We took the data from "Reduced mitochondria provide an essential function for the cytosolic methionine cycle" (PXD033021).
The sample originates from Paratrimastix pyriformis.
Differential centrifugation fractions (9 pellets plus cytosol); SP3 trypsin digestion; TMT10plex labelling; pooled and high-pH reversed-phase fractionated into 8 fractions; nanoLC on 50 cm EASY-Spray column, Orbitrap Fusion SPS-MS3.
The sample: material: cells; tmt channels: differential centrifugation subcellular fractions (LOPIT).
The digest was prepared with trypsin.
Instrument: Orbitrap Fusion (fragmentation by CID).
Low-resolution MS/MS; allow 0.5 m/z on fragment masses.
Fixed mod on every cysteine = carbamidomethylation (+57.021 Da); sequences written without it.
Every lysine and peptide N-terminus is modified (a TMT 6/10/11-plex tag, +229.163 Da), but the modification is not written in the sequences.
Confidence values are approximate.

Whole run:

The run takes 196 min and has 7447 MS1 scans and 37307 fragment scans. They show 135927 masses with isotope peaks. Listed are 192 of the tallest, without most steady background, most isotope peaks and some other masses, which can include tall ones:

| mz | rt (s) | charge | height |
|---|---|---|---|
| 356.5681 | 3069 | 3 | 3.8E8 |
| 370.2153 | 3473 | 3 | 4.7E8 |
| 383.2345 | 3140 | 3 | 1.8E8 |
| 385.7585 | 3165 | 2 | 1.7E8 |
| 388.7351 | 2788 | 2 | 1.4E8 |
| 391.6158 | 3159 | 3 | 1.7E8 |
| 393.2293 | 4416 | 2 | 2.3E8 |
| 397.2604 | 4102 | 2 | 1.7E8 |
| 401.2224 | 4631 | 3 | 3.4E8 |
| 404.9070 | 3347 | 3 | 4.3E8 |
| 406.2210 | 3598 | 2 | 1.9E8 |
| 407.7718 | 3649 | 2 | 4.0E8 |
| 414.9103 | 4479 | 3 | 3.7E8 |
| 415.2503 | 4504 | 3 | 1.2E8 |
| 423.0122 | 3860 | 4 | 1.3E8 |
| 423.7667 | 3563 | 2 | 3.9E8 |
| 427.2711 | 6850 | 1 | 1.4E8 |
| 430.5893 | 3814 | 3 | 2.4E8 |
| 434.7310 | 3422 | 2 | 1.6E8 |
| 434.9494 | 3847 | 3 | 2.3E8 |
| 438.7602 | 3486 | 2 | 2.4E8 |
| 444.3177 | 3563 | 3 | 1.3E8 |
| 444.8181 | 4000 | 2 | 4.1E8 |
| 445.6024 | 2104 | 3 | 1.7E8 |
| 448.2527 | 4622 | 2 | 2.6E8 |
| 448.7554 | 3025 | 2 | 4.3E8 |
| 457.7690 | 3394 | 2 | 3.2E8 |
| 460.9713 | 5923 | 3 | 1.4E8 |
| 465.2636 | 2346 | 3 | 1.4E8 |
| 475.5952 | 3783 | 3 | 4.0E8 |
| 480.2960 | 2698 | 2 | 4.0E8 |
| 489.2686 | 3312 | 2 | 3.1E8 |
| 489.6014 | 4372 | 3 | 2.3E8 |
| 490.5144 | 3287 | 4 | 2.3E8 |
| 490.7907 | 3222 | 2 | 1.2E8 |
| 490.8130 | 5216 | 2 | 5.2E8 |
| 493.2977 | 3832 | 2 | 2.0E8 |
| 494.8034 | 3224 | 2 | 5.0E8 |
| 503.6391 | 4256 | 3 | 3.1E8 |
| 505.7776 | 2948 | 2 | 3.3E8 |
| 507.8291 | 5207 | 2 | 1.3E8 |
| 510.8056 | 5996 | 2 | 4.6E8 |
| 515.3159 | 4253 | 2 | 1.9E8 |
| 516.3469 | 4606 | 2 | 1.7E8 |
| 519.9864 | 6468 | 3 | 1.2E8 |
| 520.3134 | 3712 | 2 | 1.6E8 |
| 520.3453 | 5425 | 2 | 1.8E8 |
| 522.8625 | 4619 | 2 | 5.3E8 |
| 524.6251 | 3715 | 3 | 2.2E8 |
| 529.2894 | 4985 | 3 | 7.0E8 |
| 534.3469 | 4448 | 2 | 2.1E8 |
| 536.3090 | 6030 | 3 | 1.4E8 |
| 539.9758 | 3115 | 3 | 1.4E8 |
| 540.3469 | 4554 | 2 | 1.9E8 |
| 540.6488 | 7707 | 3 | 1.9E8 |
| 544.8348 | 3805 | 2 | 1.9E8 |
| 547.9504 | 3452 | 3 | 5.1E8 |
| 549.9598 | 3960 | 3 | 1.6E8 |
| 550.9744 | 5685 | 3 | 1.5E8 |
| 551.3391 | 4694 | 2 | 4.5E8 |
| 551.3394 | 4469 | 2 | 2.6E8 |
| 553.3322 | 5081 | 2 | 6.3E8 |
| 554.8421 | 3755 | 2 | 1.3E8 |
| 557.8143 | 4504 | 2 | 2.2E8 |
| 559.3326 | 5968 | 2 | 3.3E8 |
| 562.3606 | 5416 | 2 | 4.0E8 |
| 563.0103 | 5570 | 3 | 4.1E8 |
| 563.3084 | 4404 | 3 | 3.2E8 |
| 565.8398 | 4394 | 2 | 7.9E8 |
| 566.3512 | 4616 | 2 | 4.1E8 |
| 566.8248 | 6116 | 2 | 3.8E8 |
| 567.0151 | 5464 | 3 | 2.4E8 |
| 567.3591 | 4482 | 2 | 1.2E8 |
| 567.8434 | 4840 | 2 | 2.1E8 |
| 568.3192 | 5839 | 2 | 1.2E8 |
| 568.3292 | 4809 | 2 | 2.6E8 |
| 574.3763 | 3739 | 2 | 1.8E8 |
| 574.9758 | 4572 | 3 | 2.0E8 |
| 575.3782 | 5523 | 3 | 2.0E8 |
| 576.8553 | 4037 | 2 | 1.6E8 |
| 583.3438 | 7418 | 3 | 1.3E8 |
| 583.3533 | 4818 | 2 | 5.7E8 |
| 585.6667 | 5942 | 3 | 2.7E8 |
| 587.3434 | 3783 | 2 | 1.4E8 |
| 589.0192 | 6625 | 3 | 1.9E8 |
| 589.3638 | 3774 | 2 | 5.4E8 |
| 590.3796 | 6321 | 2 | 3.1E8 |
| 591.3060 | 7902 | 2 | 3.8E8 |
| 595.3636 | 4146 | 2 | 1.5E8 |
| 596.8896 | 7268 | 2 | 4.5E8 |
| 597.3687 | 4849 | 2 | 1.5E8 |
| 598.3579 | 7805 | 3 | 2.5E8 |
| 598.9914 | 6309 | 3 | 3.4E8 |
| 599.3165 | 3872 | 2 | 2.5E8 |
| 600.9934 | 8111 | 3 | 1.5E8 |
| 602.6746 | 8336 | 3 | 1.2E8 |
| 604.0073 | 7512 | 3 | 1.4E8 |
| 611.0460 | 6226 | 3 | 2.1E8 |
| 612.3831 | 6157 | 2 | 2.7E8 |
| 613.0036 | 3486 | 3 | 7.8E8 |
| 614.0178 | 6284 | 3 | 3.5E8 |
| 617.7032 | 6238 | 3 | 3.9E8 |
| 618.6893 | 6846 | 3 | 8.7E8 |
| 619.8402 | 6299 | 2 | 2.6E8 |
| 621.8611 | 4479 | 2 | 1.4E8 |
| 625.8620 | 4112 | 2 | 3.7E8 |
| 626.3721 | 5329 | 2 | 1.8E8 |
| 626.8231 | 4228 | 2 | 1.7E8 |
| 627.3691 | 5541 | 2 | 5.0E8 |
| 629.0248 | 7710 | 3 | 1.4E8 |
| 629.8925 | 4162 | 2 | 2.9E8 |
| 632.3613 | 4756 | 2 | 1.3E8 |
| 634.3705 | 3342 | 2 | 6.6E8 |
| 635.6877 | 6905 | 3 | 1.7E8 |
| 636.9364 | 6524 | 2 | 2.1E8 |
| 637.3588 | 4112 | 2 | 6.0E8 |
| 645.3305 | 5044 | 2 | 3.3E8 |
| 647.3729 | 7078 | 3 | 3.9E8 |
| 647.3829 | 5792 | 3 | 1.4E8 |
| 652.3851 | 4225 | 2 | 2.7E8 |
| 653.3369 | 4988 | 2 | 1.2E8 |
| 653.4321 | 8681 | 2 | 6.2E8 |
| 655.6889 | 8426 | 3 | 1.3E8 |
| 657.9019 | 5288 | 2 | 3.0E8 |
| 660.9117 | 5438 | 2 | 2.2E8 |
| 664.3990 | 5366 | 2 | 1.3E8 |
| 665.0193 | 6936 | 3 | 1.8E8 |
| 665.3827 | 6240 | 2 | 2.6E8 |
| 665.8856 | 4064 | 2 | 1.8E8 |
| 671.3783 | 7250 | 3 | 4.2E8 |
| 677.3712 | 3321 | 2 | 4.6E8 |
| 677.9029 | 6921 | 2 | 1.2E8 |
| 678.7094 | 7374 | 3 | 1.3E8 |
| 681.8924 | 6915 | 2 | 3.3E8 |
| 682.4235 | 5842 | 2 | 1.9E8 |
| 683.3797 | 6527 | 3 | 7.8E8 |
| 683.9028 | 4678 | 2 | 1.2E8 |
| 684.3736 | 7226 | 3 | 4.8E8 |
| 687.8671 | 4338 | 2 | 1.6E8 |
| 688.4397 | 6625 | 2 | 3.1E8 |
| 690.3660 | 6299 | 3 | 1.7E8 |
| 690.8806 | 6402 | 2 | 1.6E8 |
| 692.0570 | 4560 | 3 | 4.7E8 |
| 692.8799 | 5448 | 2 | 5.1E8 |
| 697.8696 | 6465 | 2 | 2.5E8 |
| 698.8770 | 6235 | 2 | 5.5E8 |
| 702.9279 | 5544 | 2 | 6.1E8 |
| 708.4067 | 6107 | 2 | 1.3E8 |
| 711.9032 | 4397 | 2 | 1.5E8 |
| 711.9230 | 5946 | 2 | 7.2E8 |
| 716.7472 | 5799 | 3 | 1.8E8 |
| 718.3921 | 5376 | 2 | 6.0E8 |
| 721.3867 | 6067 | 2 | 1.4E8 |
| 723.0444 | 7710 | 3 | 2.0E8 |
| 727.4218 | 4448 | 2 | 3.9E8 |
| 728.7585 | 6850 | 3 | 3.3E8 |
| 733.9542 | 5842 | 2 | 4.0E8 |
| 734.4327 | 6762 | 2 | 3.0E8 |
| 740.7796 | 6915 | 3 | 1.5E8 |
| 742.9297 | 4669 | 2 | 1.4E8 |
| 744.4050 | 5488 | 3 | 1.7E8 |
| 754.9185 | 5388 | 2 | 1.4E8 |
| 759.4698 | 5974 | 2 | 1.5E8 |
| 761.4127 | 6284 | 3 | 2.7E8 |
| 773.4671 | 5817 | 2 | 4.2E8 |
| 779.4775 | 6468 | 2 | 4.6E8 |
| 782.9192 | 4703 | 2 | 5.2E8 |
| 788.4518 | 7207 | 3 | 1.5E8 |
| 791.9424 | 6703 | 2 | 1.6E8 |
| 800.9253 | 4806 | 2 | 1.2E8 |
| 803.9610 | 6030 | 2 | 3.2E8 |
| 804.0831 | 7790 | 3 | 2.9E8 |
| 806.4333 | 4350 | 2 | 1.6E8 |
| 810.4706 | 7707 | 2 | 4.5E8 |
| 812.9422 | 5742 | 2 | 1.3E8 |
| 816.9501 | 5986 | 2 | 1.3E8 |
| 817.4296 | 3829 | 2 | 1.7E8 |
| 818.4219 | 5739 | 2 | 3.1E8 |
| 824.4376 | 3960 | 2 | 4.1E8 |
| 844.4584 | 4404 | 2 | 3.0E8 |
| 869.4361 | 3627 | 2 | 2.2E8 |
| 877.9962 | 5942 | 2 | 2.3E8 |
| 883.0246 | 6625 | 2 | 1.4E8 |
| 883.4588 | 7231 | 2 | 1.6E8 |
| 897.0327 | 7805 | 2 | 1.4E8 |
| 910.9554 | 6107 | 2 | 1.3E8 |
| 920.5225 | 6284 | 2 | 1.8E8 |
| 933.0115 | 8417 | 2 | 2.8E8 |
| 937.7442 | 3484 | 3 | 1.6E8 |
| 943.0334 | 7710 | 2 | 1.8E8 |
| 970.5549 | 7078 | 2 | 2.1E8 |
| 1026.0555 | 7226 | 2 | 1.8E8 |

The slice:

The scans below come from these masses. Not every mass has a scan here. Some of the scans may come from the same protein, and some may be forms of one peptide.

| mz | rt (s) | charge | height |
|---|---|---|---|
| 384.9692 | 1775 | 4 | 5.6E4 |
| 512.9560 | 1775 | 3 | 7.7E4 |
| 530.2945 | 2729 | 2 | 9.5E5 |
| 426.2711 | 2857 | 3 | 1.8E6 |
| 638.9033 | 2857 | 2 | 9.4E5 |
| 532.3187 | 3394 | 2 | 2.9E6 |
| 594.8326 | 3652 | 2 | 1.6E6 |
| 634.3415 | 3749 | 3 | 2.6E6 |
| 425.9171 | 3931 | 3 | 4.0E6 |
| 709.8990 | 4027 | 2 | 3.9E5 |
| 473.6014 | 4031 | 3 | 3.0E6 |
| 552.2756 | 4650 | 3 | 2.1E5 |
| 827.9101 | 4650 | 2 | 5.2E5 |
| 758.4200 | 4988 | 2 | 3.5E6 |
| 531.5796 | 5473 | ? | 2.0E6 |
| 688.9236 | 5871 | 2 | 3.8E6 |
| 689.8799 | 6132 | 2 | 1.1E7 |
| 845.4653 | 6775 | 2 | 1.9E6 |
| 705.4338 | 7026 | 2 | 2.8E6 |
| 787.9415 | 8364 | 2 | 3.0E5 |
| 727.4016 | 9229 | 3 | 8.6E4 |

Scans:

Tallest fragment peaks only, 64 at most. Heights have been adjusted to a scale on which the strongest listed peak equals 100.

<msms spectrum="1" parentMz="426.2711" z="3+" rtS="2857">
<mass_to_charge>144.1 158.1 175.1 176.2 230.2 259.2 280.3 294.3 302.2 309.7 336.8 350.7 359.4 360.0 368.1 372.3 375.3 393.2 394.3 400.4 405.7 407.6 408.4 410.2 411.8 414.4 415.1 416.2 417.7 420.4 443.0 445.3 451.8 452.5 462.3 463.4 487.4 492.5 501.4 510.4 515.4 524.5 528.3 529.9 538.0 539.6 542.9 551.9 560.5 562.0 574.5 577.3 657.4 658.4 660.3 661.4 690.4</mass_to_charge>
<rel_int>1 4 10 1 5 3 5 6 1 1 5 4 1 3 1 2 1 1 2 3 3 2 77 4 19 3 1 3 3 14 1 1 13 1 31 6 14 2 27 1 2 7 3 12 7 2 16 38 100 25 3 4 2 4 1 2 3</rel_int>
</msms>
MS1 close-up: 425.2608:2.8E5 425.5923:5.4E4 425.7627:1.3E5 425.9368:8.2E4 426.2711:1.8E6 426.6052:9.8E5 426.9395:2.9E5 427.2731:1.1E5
Assigned peaks:
175.1 → y1 +R
462.3 → y4 +SVT
577.3 → y5 +D
690.4 → y6 +I
408.4 → b3^2+ +KID
451.8 → b4^2+ +S
501.4 → b5^2+ +V
551.9 → b6^2+ +T
158.1 → y1-NH3
542.9 → b6-H2O^2+
420.4 → precursor-H2O^3+
463.4 → y4 M+1
Best candidate: KIDSVTR - near certain
Protein: Cilia- and flagella-associated protein 58 (PAPYR_8556, A0ABQ8UAD3)

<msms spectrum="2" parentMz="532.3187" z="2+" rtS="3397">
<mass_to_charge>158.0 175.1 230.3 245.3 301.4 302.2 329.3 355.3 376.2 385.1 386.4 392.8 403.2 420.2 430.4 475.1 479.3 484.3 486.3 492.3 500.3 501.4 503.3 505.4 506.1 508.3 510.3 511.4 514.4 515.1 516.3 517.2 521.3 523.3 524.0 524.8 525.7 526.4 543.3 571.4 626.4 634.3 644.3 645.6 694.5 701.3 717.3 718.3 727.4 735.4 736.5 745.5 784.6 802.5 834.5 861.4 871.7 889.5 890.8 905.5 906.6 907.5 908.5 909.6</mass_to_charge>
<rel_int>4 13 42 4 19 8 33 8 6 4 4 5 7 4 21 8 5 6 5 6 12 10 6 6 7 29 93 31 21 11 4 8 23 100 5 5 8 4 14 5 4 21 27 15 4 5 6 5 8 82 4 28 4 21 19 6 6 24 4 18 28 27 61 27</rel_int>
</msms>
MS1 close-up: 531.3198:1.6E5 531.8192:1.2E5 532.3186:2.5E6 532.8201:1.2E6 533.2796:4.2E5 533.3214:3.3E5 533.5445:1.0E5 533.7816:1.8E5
Assigned peaks:
175.1 → y1 +R
420.2 → y4 +TGS
521.3 → y5 +T
634.3 → y6 +L
735.4 → y7 +T
329.3 → b1 +V
430.4 → b2 +T
543.3 → b3 +L
644.3 → b4 +T
745.5 → b5 +T
802.5 → b6 +G
889.5 → b7 +S
158.0 → y1-NH3
403.2 → y4-NH3
503.3 → y5-H2O
626.4 → b4-H2O
727.4 → b5-H2O
784.6 → b6-H2O
301.4 → a1
523.3 → precursor-H2O^2+
736.5 → y7 M+1
Best candidate: VTLTTGSR - near certain
Protein: Vacuolar protein sorting-associated protein 11 homolog (PAPYR_4711, A0ABQ8UJK0)

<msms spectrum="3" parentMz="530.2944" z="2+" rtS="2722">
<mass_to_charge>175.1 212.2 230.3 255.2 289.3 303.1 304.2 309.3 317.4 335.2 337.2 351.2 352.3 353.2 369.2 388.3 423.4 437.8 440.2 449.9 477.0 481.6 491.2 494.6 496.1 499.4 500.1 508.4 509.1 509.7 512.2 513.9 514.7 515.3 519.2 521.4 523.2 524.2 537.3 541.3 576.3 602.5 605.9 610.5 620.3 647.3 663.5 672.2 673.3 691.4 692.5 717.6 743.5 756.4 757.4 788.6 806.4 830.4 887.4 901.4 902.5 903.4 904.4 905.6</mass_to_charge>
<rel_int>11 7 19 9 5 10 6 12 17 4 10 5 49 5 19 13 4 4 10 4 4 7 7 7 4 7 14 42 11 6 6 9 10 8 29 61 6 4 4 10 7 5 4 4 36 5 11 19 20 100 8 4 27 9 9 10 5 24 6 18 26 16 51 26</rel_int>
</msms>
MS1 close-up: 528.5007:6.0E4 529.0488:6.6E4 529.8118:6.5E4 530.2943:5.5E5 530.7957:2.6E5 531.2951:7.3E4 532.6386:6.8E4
Assigned peaks:
175.1 → y1 +R
369.2 → y3 +PP
440.2 → y4 +A
541.3 → y5 +T
743.5 → y7 +AM
317.4 → b1 +S
388.3 → b2 +A
519.2 → b3 +M
620.3 → b4 +T
691.4 → b5 +A
255.2 → y2-NH3
351.2 → y3-H2O
352.3 → y3-NH3
523.2 → y5-H2O
602.5 → b4-H2O
289.3 → a1
521.4 → precursor-H2O^2+
353.2 → y3-NH3 M+1
692.5 → b5 M+1
Best candidate: SAMTAPPR - near certain
Protein: Vacuolar protein sorting-associated protein 11 homolog (PAPYR_4711, A0ABQ8UJK0)

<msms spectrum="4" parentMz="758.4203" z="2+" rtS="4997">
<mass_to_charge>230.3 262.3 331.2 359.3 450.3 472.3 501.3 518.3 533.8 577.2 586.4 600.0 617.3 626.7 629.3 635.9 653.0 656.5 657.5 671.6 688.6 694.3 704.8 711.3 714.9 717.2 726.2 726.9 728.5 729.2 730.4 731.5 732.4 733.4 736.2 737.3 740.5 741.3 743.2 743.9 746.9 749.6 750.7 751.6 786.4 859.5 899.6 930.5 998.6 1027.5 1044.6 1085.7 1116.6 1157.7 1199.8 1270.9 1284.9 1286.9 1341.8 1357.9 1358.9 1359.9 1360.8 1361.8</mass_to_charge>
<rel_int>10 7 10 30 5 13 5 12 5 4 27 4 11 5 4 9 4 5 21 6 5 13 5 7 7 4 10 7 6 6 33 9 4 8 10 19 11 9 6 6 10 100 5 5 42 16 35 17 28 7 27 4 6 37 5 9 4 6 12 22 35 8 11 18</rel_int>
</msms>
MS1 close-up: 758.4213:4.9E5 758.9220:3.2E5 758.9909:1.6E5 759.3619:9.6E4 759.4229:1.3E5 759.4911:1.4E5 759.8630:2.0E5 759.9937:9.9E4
Assigned peaks:
518.3 → y5
617.3 → y6 +V
730.4 → y7 +I
859.5 → y8 +E
930.5 → y9 +A
1044.6 → y10 +N
1157.7 → y11 +L
359.3 → b1 +E
472.3 → b2 +L
586.4 → b3 +N
657.5 → b4 +A
786.4 → b5 +E
899.6 → b6 +I
998.6 → b7 +V
1085.7 → b8 +S
1199.8 → b9 +N
1341.8 → b11 +AA
501.3 → y5-NH3
1027.5 → y10-NH3
331.2 → a1
749.6 → precursor-H2O^2+
731.5 → y7 M+1
Best candidate: ELNAEIVSNAAR - near certain
Protein: Cilia- and flagella-associated protein 58 (PAPYR_8556, A0ABQ8UAD3)

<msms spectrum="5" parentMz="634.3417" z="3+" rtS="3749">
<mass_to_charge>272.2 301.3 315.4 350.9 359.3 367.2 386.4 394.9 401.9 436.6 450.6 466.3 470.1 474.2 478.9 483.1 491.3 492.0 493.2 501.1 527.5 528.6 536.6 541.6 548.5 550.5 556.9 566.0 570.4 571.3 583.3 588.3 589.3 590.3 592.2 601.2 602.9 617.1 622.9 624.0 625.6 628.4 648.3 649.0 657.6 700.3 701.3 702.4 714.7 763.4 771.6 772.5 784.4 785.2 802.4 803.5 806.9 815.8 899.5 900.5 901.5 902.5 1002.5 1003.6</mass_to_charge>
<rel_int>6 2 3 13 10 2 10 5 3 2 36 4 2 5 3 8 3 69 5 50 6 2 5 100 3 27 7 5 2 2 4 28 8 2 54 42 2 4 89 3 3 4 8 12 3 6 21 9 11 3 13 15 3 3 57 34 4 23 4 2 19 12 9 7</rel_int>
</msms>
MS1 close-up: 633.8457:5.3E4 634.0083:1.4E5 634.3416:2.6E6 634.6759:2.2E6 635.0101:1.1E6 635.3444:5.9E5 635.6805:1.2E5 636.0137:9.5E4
Assigned peaks:
272.2 → y2 +PR
359.3 → y3 +S
474.2 → y4 +D
588.3 → y5 +N
701.3 → y6 +I
802.4 → y7 +T
401.9 → y7^2+
901.5 → y8 +V
1002.5 → y9 +T
566.0 → y10^2+ +Q
367.2 → b1 +H
466.3 → b2 +V
700.3 → b4 +YA
350.9 → b4^2+
771.6 → b5 +A
386.4 → b5^2+
899.5 → b6 +Q
501.1 → b7^2+ +T
550.5 → b8^2+ +V
714.7 → b11^2+ +TIN
815.8 → b13^2+ +DS
784.4 → y7-H2O
492.0 → b7-H2O^2+
648.3 → b10-H2O^2+
601.2 → b9^2+ or y11^2+
589.3 → y5 M+1
702.4 → y6 M+1
803.5 → y7 M+1
900.5 → b6 M+1
902.5 → y8 M+1
1003.6 → y9 M+1
Best candidate: HVYAAQTVTINDSPR - near certain
Protein: beta-N-acetylhexosaminidase (PAPYR_6634, A0ABQ8UIR0)

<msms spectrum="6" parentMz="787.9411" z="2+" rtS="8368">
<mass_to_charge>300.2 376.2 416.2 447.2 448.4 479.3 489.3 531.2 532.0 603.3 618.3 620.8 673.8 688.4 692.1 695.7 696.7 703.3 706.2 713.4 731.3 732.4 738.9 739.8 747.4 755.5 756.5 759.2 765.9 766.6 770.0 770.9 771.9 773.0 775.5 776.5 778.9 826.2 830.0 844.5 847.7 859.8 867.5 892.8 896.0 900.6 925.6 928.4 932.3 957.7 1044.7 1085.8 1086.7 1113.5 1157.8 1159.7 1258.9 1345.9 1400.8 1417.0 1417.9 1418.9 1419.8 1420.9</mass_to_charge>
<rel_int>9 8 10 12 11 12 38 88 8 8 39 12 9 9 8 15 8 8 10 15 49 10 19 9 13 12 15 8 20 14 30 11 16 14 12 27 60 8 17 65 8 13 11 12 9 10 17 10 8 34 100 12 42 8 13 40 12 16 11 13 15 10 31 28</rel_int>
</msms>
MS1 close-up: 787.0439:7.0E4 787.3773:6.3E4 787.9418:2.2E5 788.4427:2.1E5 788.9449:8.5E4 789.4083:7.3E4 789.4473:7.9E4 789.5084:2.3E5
Assigned peaks:
489.3 → y5
957.7 → y9
479.3 → y9^2+
1044.7 → y10 +S
1159.7 → y11 +D
416.2 → b1 +W
531.2 → b2 +D
1086.7 → b7
1400.8 → b11
300.2 → y3-NH3
703.3 → a4
618.3 → y6 or b3
713.4 → b4-H2O or y7-H2O
731.3 → y7 or b4
844.5 → y8 or b5
778.9 → precursor-H2O^2+
532.0 → b2 M+1
Best candidate: WDSLLLEATAAR - near certain
Protein: Mon2 C-terminal domain-containing protein (PAPYR_3812, A0ABQ8UMP9)

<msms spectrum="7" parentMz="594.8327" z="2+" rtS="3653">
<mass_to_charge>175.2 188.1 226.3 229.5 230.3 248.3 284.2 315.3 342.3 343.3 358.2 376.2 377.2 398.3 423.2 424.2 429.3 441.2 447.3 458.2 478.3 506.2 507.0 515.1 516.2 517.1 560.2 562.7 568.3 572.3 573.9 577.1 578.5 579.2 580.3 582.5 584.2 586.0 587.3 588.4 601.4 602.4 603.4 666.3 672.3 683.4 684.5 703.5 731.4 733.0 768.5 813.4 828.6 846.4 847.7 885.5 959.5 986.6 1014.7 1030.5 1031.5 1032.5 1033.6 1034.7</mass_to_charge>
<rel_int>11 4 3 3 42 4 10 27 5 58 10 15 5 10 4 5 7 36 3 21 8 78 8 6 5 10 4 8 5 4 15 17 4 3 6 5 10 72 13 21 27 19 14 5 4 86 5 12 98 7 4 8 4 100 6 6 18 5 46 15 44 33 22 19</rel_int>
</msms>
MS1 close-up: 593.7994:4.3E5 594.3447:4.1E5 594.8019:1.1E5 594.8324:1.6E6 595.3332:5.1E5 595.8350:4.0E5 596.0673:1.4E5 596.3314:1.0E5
Assigned peaks:
175.2 → y1 +R
602.4 → y4 +QLW
731.4 → y5 +E
846.4 → y6 +D
343.3 → b1 +I
458.2 → b2 +D
587.3 → b3 +E
828.6 → b5 +QL
1014.7 → b6 +W
315.3 → a1
986.6 → a6
586.0 → precursor-H2O^2+
Best candidate: IDEQLWR - toss-up
Protein: Uncharacterized protein (PAPYR_2768, A0ABQ8UT71), if the peptide is right

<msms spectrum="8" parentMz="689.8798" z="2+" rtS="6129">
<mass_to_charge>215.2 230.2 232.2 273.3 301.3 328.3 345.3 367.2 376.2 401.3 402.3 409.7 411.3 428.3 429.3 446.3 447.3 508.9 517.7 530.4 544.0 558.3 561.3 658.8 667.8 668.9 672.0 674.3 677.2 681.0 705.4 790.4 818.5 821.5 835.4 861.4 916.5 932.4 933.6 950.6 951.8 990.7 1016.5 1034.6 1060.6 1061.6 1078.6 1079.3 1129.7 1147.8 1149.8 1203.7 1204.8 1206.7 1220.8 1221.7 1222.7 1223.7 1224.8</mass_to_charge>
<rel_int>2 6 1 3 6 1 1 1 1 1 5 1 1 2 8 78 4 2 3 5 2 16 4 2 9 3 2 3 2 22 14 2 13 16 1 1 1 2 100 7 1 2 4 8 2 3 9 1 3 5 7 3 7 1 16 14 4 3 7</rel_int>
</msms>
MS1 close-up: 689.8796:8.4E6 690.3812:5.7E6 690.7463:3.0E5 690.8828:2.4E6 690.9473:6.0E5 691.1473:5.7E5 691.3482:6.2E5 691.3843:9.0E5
Assigned peaks:
232.2 → y2 +GR
446.3 → y4 +TL
561.3 → y5 +D
674.3 → y6 +I
821.5 → y7 +F
950.6 → y8 +E
1078.6 → y9 +Q
301.3 → b1 +A
429.3 → b2 +Q
558.3 → b3 +E
705.4 → b4 +F
818.5 → b5 +I
933.6 → b6 +D
1034.6 → b7 +T
1147.8 → b8 +L
1204.8 → b9 +G
215.2 → y2-NH3
402.3 → y7-H2O^2+
932.4 → y8-H2O
1061.6 → y9-NH3
1016.5 → b7-H2O
1129.7 → b8-H2O
273.3 → a1
530.4 → a3
681.0 → precursor-H2O^2+
447.3 → y4 M+1
Best candidate: AQEFIDTLGR - near certain
Protein: Uncharacterized protein (PAPYR_1427, A0ABQ8USX2)

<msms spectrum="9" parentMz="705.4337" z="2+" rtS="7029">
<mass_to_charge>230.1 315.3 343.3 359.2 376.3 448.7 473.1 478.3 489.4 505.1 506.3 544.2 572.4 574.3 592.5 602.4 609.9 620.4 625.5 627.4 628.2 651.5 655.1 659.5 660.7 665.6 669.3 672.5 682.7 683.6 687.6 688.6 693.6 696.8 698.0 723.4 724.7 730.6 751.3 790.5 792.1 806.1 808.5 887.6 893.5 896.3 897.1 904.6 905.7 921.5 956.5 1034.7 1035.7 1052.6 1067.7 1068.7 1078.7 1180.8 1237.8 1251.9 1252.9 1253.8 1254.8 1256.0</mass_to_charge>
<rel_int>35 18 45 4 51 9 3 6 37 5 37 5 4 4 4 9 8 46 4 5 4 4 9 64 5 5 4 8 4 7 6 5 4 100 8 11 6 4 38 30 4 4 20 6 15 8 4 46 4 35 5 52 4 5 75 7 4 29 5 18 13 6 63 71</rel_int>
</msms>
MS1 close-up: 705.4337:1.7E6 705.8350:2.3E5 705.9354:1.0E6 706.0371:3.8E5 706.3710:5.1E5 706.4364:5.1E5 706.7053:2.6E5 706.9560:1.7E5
Assigned peaks:
376.3 → y1 +K
489.4 → y2 +L
659.5 → y4 +GL
790.5 → y5 +M
904.6 → y6 +N
1067.7 → y7 +Y
343.3 → b1 +L
506.3 → b2 +Y
620.4 → b3 +N
751.3 → b4 +M
808.5 → b5 +G
921.5 → b6 +L
1034.7 → b7 +L
359.2 → y1-NH3
887.6 → y6-NH3
602.4 → b3-H2O
315.3 → a1
478.3 → a2
592.5 → a3
723.4 → a4
893.5 → a6
696.8 → precursor-H2O^2+
660.7 → y4 M+1
905.7 → y6 M+1
1035.7 → b7 M+1
1068.7 → y7 M+1
Best candidate: LYNMGLLK - near certain
Protein: U3 small nucleolar ribonucleoprotein IMP3 (PAPYR_6780, A0ABQ8UEH6)

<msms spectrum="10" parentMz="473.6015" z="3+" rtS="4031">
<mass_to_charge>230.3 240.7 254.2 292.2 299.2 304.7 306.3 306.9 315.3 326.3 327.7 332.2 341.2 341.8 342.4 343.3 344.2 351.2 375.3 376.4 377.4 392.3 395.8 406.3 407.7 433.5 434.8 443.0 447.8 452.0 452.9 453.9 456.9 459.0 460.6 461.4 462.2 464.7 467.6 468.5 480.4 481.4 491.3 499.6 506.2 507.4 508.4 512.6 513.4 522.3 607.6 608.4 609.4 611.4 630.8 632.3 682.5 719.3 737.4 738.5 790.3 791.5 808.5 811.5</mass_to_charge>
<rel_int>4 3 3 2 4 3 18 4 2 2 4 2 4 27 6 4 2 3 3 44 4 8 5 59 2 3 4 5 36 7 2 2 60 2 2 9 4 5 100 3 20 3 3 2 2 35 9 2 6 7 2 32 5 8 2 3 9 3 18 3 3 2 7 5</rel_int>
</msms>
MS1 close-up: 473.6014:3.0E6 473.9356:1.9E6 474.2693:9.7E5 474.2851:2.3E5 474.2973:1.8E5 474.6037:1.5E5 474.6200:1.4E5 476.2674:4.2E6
Assigned peaks:
376.4 → y1 +K
507.4 → y2 +M
608.4 → y3 +T
737.4 → y4 +E
808.5 → y5 +A
480.4 → b2 +LH
611.4 → b3 +M
306.3 → b3^2+
682.5 → b4 +A
341.8 → b4^2+
811.5 → b5 +E
406.3 → b5^2+
456.9 → b6^2+ +T
522.3 → b7^2+ +M
461.4 → y6-H2O^2+
447.8 → b6-H2O^2+
315.3 → a1
467.6 → precursor-H2O^3+
377.4 → y1 M+1
481.4 → b2 M+1
508.4 → y2 M+1
609.4 → y3 M+1
738.5 → y4 M+1
Best candidate: LHMAETMK - near certain
Protein: U3 small nucleolar ribonucleoprotein IMP3 (PAPYR_6780, A0ABQ8UEH6)

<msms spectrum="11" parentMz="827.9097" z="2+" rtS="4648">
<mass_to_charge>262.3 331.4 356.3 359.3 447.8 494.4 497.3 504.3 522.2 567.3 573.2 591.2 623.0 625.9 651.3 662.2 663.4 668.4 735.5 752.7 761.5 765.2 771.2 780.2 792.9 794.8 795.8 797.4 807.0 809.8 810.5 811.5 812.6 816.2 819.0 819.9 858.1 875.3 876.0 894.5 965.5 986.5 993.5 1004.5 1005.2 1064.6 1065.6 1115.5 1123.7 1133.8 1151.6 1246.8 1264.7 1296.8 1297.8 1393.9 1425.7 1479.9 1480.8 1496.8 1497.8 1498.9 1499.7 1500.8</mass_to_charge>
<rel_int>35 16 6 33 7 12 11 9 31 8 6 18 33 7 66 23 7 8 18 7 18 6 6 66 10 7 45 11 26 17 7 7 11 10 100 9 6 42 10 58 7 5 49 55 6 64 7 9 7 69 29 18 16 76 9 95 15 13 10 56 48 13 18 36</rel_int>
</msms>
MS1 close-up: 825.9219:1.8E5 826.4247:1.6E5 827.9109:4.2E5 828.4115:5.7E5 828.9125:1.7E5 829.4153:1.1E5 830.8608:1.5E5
Assigned peaks:
262.3 → y2 +SR
591.2 → y5 +SLE
662.2 → y6 +A
761.5 → y7 +V
875.3 → y8 +N
1004.5 → y9 +E
1133.8 → y10 +E
567.3 → y10^2+
1296.8 → y11 +Y
359.3 → b1 +E
522.2 → b2 +Y
651.3 → b3 +E
780.2 → b4 +E
894.5 → b5 +N
993.5 → b6 +V
1064.6 → b7 +A
1151.6 → b8 +S
1264.7 → b9 +L
1393.9 → b10 +E
573.2 → y5-H2O
986.5 → y9-H2O
1115.5 → y10-H2O
1246.8 → b9-H2O
331.4 → a1
494.4 → a2
965.5 → a6
1123.7 → a8
504.3 → y4 or b2-H2O
819.0 → precursor-H2O^2+
1065.6 → b7 M+1
1297.8 → y11 M+1
Best candidate: EYEENVASLESR - near certain
Protein: Uncharacterized protein (PAPYR_2849, A0ABQ8UQ77)

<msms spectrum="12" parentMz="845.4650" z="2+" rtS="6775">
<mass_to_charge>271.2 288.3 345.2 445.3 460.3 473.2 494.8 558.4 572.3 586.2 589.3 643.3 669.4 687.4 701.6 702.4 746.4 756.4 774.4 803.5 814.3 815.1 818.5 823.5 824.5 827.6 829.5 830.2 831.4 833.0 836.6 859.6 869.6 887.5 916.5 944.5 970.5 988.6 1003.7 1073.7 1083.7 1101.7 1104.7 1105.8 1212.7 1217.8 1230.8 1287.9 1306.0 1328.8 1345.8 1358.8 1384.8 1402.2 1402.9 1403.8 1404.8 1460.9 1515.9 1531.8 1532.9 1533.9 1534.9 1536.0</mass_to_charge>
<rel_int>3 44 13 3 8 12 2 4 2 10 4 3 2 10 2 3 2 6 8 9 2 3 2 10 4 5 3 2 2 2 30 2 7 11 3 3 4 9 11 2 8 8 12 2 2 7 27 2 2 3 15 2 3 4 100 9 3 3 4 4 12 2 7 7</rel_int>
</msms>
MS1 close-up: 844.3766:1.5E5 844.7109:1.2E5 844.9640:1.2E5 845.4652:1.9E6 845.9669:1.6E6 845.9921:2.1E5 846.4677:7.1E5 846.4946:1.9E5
Assigned peaks: no assignments
Best candidate: none found

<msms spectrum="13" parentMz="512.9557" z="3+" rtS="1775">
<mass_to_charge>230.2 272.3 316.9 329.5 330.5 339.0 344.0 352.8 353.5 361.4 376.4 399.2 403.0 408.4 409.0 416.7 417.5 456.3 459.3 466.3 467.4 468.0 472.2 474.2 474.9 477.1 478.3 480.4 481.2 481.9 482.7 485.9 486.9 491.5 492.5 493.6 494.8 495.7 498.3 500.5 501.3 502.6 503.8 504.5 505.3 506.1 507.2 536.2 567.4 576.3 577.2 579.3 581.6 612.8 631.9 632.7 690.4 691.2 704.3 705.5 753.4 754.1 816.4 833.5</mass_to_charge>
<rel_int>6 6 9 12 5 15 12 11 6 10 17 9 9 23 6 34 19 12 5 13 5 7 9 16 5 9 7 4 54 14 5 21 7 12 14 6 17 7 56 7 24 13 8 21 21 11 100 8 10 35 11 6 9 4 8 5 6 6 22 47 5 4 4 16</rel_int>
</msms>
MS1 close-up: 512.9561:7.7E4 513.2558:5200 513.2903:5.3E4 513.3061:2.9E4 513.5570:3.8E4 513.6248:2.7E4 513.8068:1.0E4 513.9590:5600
Assigned peaks:
376.4 → y1 +K
576.3 → y3 +AE
705.5 → y4 +E
833.5 → y5 +Q
485.9 → y6^2+ +H
466.3 → b2 +VH
567.4 → b3 +T
704.3 → b4 +H
352.8 → b4^2+
416.7 → b5^2+ +Q
481.2 → b6^2+ +E
581.6 → b8^2+ +AE
507.2 → precursor-H2O^3+
467.4 → b2 M+1
577.2 → y3 M+1
Best candidate: VHTHQEAEK - near certain
Protein: Cilia- and flagella-associated protein 58 (PAPYR_8556, A0ABQ8UAD3)

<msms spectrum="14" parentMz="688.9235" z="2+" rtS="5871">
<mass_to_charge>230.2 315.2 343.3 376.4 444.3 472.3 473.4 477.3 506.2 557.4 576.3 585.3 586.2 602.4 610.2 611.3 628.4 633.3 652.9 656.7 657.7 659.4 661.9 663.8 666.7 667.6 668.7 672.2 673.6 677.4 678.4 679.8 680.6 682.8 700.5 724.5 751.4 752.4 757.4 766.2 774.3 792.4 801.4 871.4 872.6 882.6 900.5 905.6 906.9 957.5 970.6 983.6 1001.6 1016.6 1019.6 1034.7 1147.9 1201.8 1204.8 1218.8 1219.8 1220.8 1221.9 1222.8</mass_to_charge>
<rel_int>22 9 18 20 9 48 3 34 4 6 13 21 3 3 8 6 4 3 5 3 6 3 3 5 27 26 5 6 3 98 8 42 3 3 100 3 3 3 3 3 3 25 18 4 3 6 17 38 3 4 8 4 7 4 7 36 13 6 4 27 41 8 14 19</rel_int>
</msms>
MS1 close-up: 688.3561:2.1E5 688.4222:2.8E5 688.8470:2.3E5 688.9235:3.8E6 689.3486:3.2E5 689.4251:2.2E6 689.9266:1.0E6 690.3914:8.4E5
Assigned peaks:
376.4 → y1 +K
477.3 → y2 +T
576.3 → y3 +V
677.4 → y4 +T
792.4 → y5 +D
905.6 → y6 +L
1034.7 → y7 +E
343.3 → b1 +L
472.3 → b2 +E
585.3 → b3 +L
700.5 → b4 +D
801.4 → b5 +T
900.5 → b6 +V
1001.6 → b7 +T
659.4 → y4-H2O
1016.6 → y7-H2O
882.6 → b6-H2O
983.6 → b7-H2O
315.2 → a1
444.3 → a2
557.4 → a3
679.8 → precursor-H2O^2+
473.4 → b2 M+1
586.2 → b3 M+1
678.4 → y4 M+1
Best candidate: LELDTVTK - near certain
Protein: Cilia- and flagella-associated protein 58 (PAPYR_8556, A0ABQ8UAD3)

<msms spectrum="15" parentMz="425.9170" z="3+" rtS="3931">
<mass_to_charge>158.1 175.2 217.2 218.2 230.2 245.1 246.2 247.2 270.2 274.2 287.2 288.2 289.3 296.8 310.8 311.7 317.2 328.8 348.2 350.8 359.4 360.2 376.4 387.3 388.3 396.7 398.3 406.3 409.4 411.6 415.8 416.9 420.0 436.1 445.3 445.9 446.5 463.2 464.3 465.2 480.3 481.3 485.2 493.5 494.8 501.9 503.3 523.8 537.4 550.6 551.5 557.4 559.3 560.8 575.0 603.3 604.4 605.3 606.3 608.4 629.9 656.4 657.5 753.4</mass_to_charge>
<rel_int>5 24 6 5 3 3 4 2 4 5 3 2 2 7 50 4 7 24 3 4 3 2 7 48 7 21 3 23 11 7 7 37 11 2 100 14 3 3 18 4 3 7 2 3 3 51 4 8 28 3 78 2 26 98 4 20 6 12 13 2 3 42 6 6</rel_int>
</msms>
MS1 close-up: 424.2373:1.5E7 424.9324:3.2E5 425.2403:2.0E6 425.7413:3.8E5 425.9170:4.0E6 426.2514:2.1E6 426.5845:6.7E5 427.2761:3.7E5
Assigned peaks:
175.2 → y1 +R
274.2 → y2 +V
387.3 → y3 +I
559.3 → y5 +GD
656.4 → y6 +P
328.8 → y6^2+
480.3 → y8^2+ +FR
317.2 → b1 +S
464.3 → b2 +F
310.8 → b3^2+ +R
445.3 → b6^2+ +PGD
501.9 → b7^2+ +I
551.5 → b8^2+ +V
158.1 → y1-NH3
603.3 → b3-NH3
420.0 → precursor-H2O^3+
388.3 → y3 M+1
465.2 → b2 M+1
604.4 → b3-NH3 M+1
657.5 → y6 M+1
Best candidate: SFRPGDIVR - near certain
Protein: 3'-5' exoribonuclease (PAPYR_3936, A0ABQ8UKZ3)

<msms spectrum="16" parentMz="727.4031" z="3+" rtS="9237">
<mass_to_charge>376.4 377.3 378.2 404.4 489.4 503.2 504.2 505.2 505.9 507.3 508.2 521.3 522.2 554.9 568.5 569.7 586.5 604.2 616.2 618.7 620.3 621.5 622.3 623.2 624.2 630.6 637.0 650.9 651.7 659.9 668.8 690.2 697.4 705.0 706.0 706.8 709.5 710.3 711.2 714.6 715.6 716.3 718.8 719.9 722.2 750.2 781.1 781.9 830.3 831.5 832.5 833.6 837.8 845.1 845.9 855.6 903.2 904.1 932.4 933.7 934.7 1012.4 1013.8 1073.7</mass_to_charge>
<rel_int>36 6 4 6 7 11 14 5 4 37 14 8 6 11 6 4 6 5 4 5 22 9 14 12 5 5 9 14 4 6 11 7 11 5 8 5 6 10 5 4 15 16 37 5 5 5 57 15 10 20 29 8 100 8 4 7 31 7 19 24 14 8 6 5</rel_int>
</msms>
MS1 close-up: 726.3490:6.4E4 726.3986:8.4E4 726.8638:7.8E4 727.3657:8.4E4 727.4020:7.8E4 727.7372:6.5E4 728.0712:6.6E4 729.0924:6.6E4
Assigned peaks:
376.4 → y1 +K
507.3 → y2 +M
668.8 → y9^2+
586.5 → b9^2+
781.1 → b12^2+ +FEL
837.8 → b13^2+ +L
903.2 → b14^2+ +M
489.4 → y2-H2O
650.9 → b10-H2O^2+
620.3 → y3 or y8^2+
715.6 → b11-H2O^2+ or y4-H2O
377.3 → y1 M+1
508.2 → y2 M+1
Best candidate: LLEGSDPETFELLMK - very likely
Protein: Cilia- and flagella-associated protein 58 (PAPYR_8556, A0ABQ8UAD3)

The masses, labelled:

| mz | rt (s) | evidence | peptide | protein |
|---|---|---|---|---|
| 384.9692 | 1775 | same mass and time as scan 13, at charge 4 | VHTHQEAEK | Cilia- and flagella-associated protein 58 (A0ABQ8UAD3) |
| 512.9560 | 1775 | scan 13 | VHTHQEAEK | Cilia- and flagella-associated protein 58 (A0ABQ8UAD3) |
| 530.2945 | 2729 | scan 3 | SAMTAPPR | Vacuolar protein sorting-associated protein 11 homolog (A0ABQ8UJK0) |
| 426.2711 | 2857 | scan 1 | KIDSVTR | Cilia- and flagella-associated protein 58 (A0ABQ8UAD3) |
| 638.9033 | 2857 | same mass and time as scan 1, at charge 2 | KIDSVTR | Cilia- and flagella-associated protein 58 (A0ABQ8UAD3) |
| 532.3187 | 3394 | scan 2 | VTLTTGSR | Vacuolar protein sorting-associated protein 11 homolog (A0ABQ8UJK0) |
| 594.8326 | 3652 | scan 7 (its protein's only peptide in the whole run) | IDEQLWR (only a guess) | Uncharacterized protein (A0ABQ8UT71), if the peptide is right (rests on one peptide) |
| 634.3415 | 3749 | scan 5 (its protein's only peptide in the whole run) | HVYAAQTVTINDSPR | beta-N-acetylhexosaminidase (A0ABQ8UIR0) (rests on one peptide) |
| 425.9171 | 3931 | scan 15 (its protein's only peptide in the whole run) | SFRPGDIVR | 3'-5' exoribonuclease (A0ABQ8UKZ3) (rests on one peptide) |
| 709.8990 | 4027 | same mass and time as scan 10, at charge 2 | LHMAETMK | U3 small nucleolar ribonucleoprotein IMP3 (A0ABQ8UEH6) |
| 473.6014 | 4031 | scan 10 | LHMAETMK | U3 small nucleolar ribonucleoprotein IMP3 (A0ABQ8UEH6) |
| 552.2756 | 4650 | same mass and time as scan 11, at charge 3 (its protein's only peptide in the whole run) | EYEENVASLESR | Uncharacterized protein (A0ABQ8UQ77) (rests on one peptide) |
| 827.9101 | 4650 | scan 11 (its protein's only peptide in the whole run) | EYEENVASLESR | Uncharacterized protein (A0ABQ8UQ77) (rests on one peptide) |
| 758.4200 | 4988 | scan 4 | ELNAEIVSNAAR | Cilia- and flagella-associated protein 58 (A0ABQ8UAD3) |
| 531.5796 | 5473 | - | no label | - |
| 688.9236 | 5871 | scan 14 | LELDTVTK | Cilia- and flagella-associated protein 58 (A0ABQ8UAD3) |
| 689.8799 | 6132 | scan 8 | AQEFIDTLGR | Uncharacterized protein (A0ABQ8USX2) |
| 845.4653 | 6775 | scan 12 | no label | - |
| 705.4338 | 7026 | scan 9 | LYNMGLLK | U3 small nucleolar ribonucleoprotein IMP3 (A0ABQ8UEH6) |
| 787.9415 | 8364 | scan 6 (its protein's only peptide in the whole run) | WDSLLLEATAAR | Mon2 C-terminal domain-containing protein (A0ABQ8UMP9) (rests on one peptide) |
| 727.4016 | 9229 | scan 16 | LLEGSDPETFELLMK | Cilia- and flagella-associated protein 58 (A0ABQ8UAD3) |

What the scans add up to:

- Scans 1, 4, 13, 14 and 16: 5 peptides of Cilia- and flagella-associated protein 58 (PAPYR_8556, A0ABQ8UAD3). These scans cover residues 87-98, 361-368, 383-391, 397-403 and 758-772 of its 910 residues.
- Scans 2 and 3: 2 peptides of Vacuolar protein sorting-associated protein 11 homolog (PAPYR_4711, A0ABQ8UJK0). These scans cover residues 229-236 and 273-280 of its 1020 residues.
- Scans 9 and 10: 2 peptides of U3 small nucleolar ribonucleoprotein IMP3 (PAPYR_6780, A0ABQ8UEH6). These scans cover residues 82-89 and 117-124 of its 183 residues.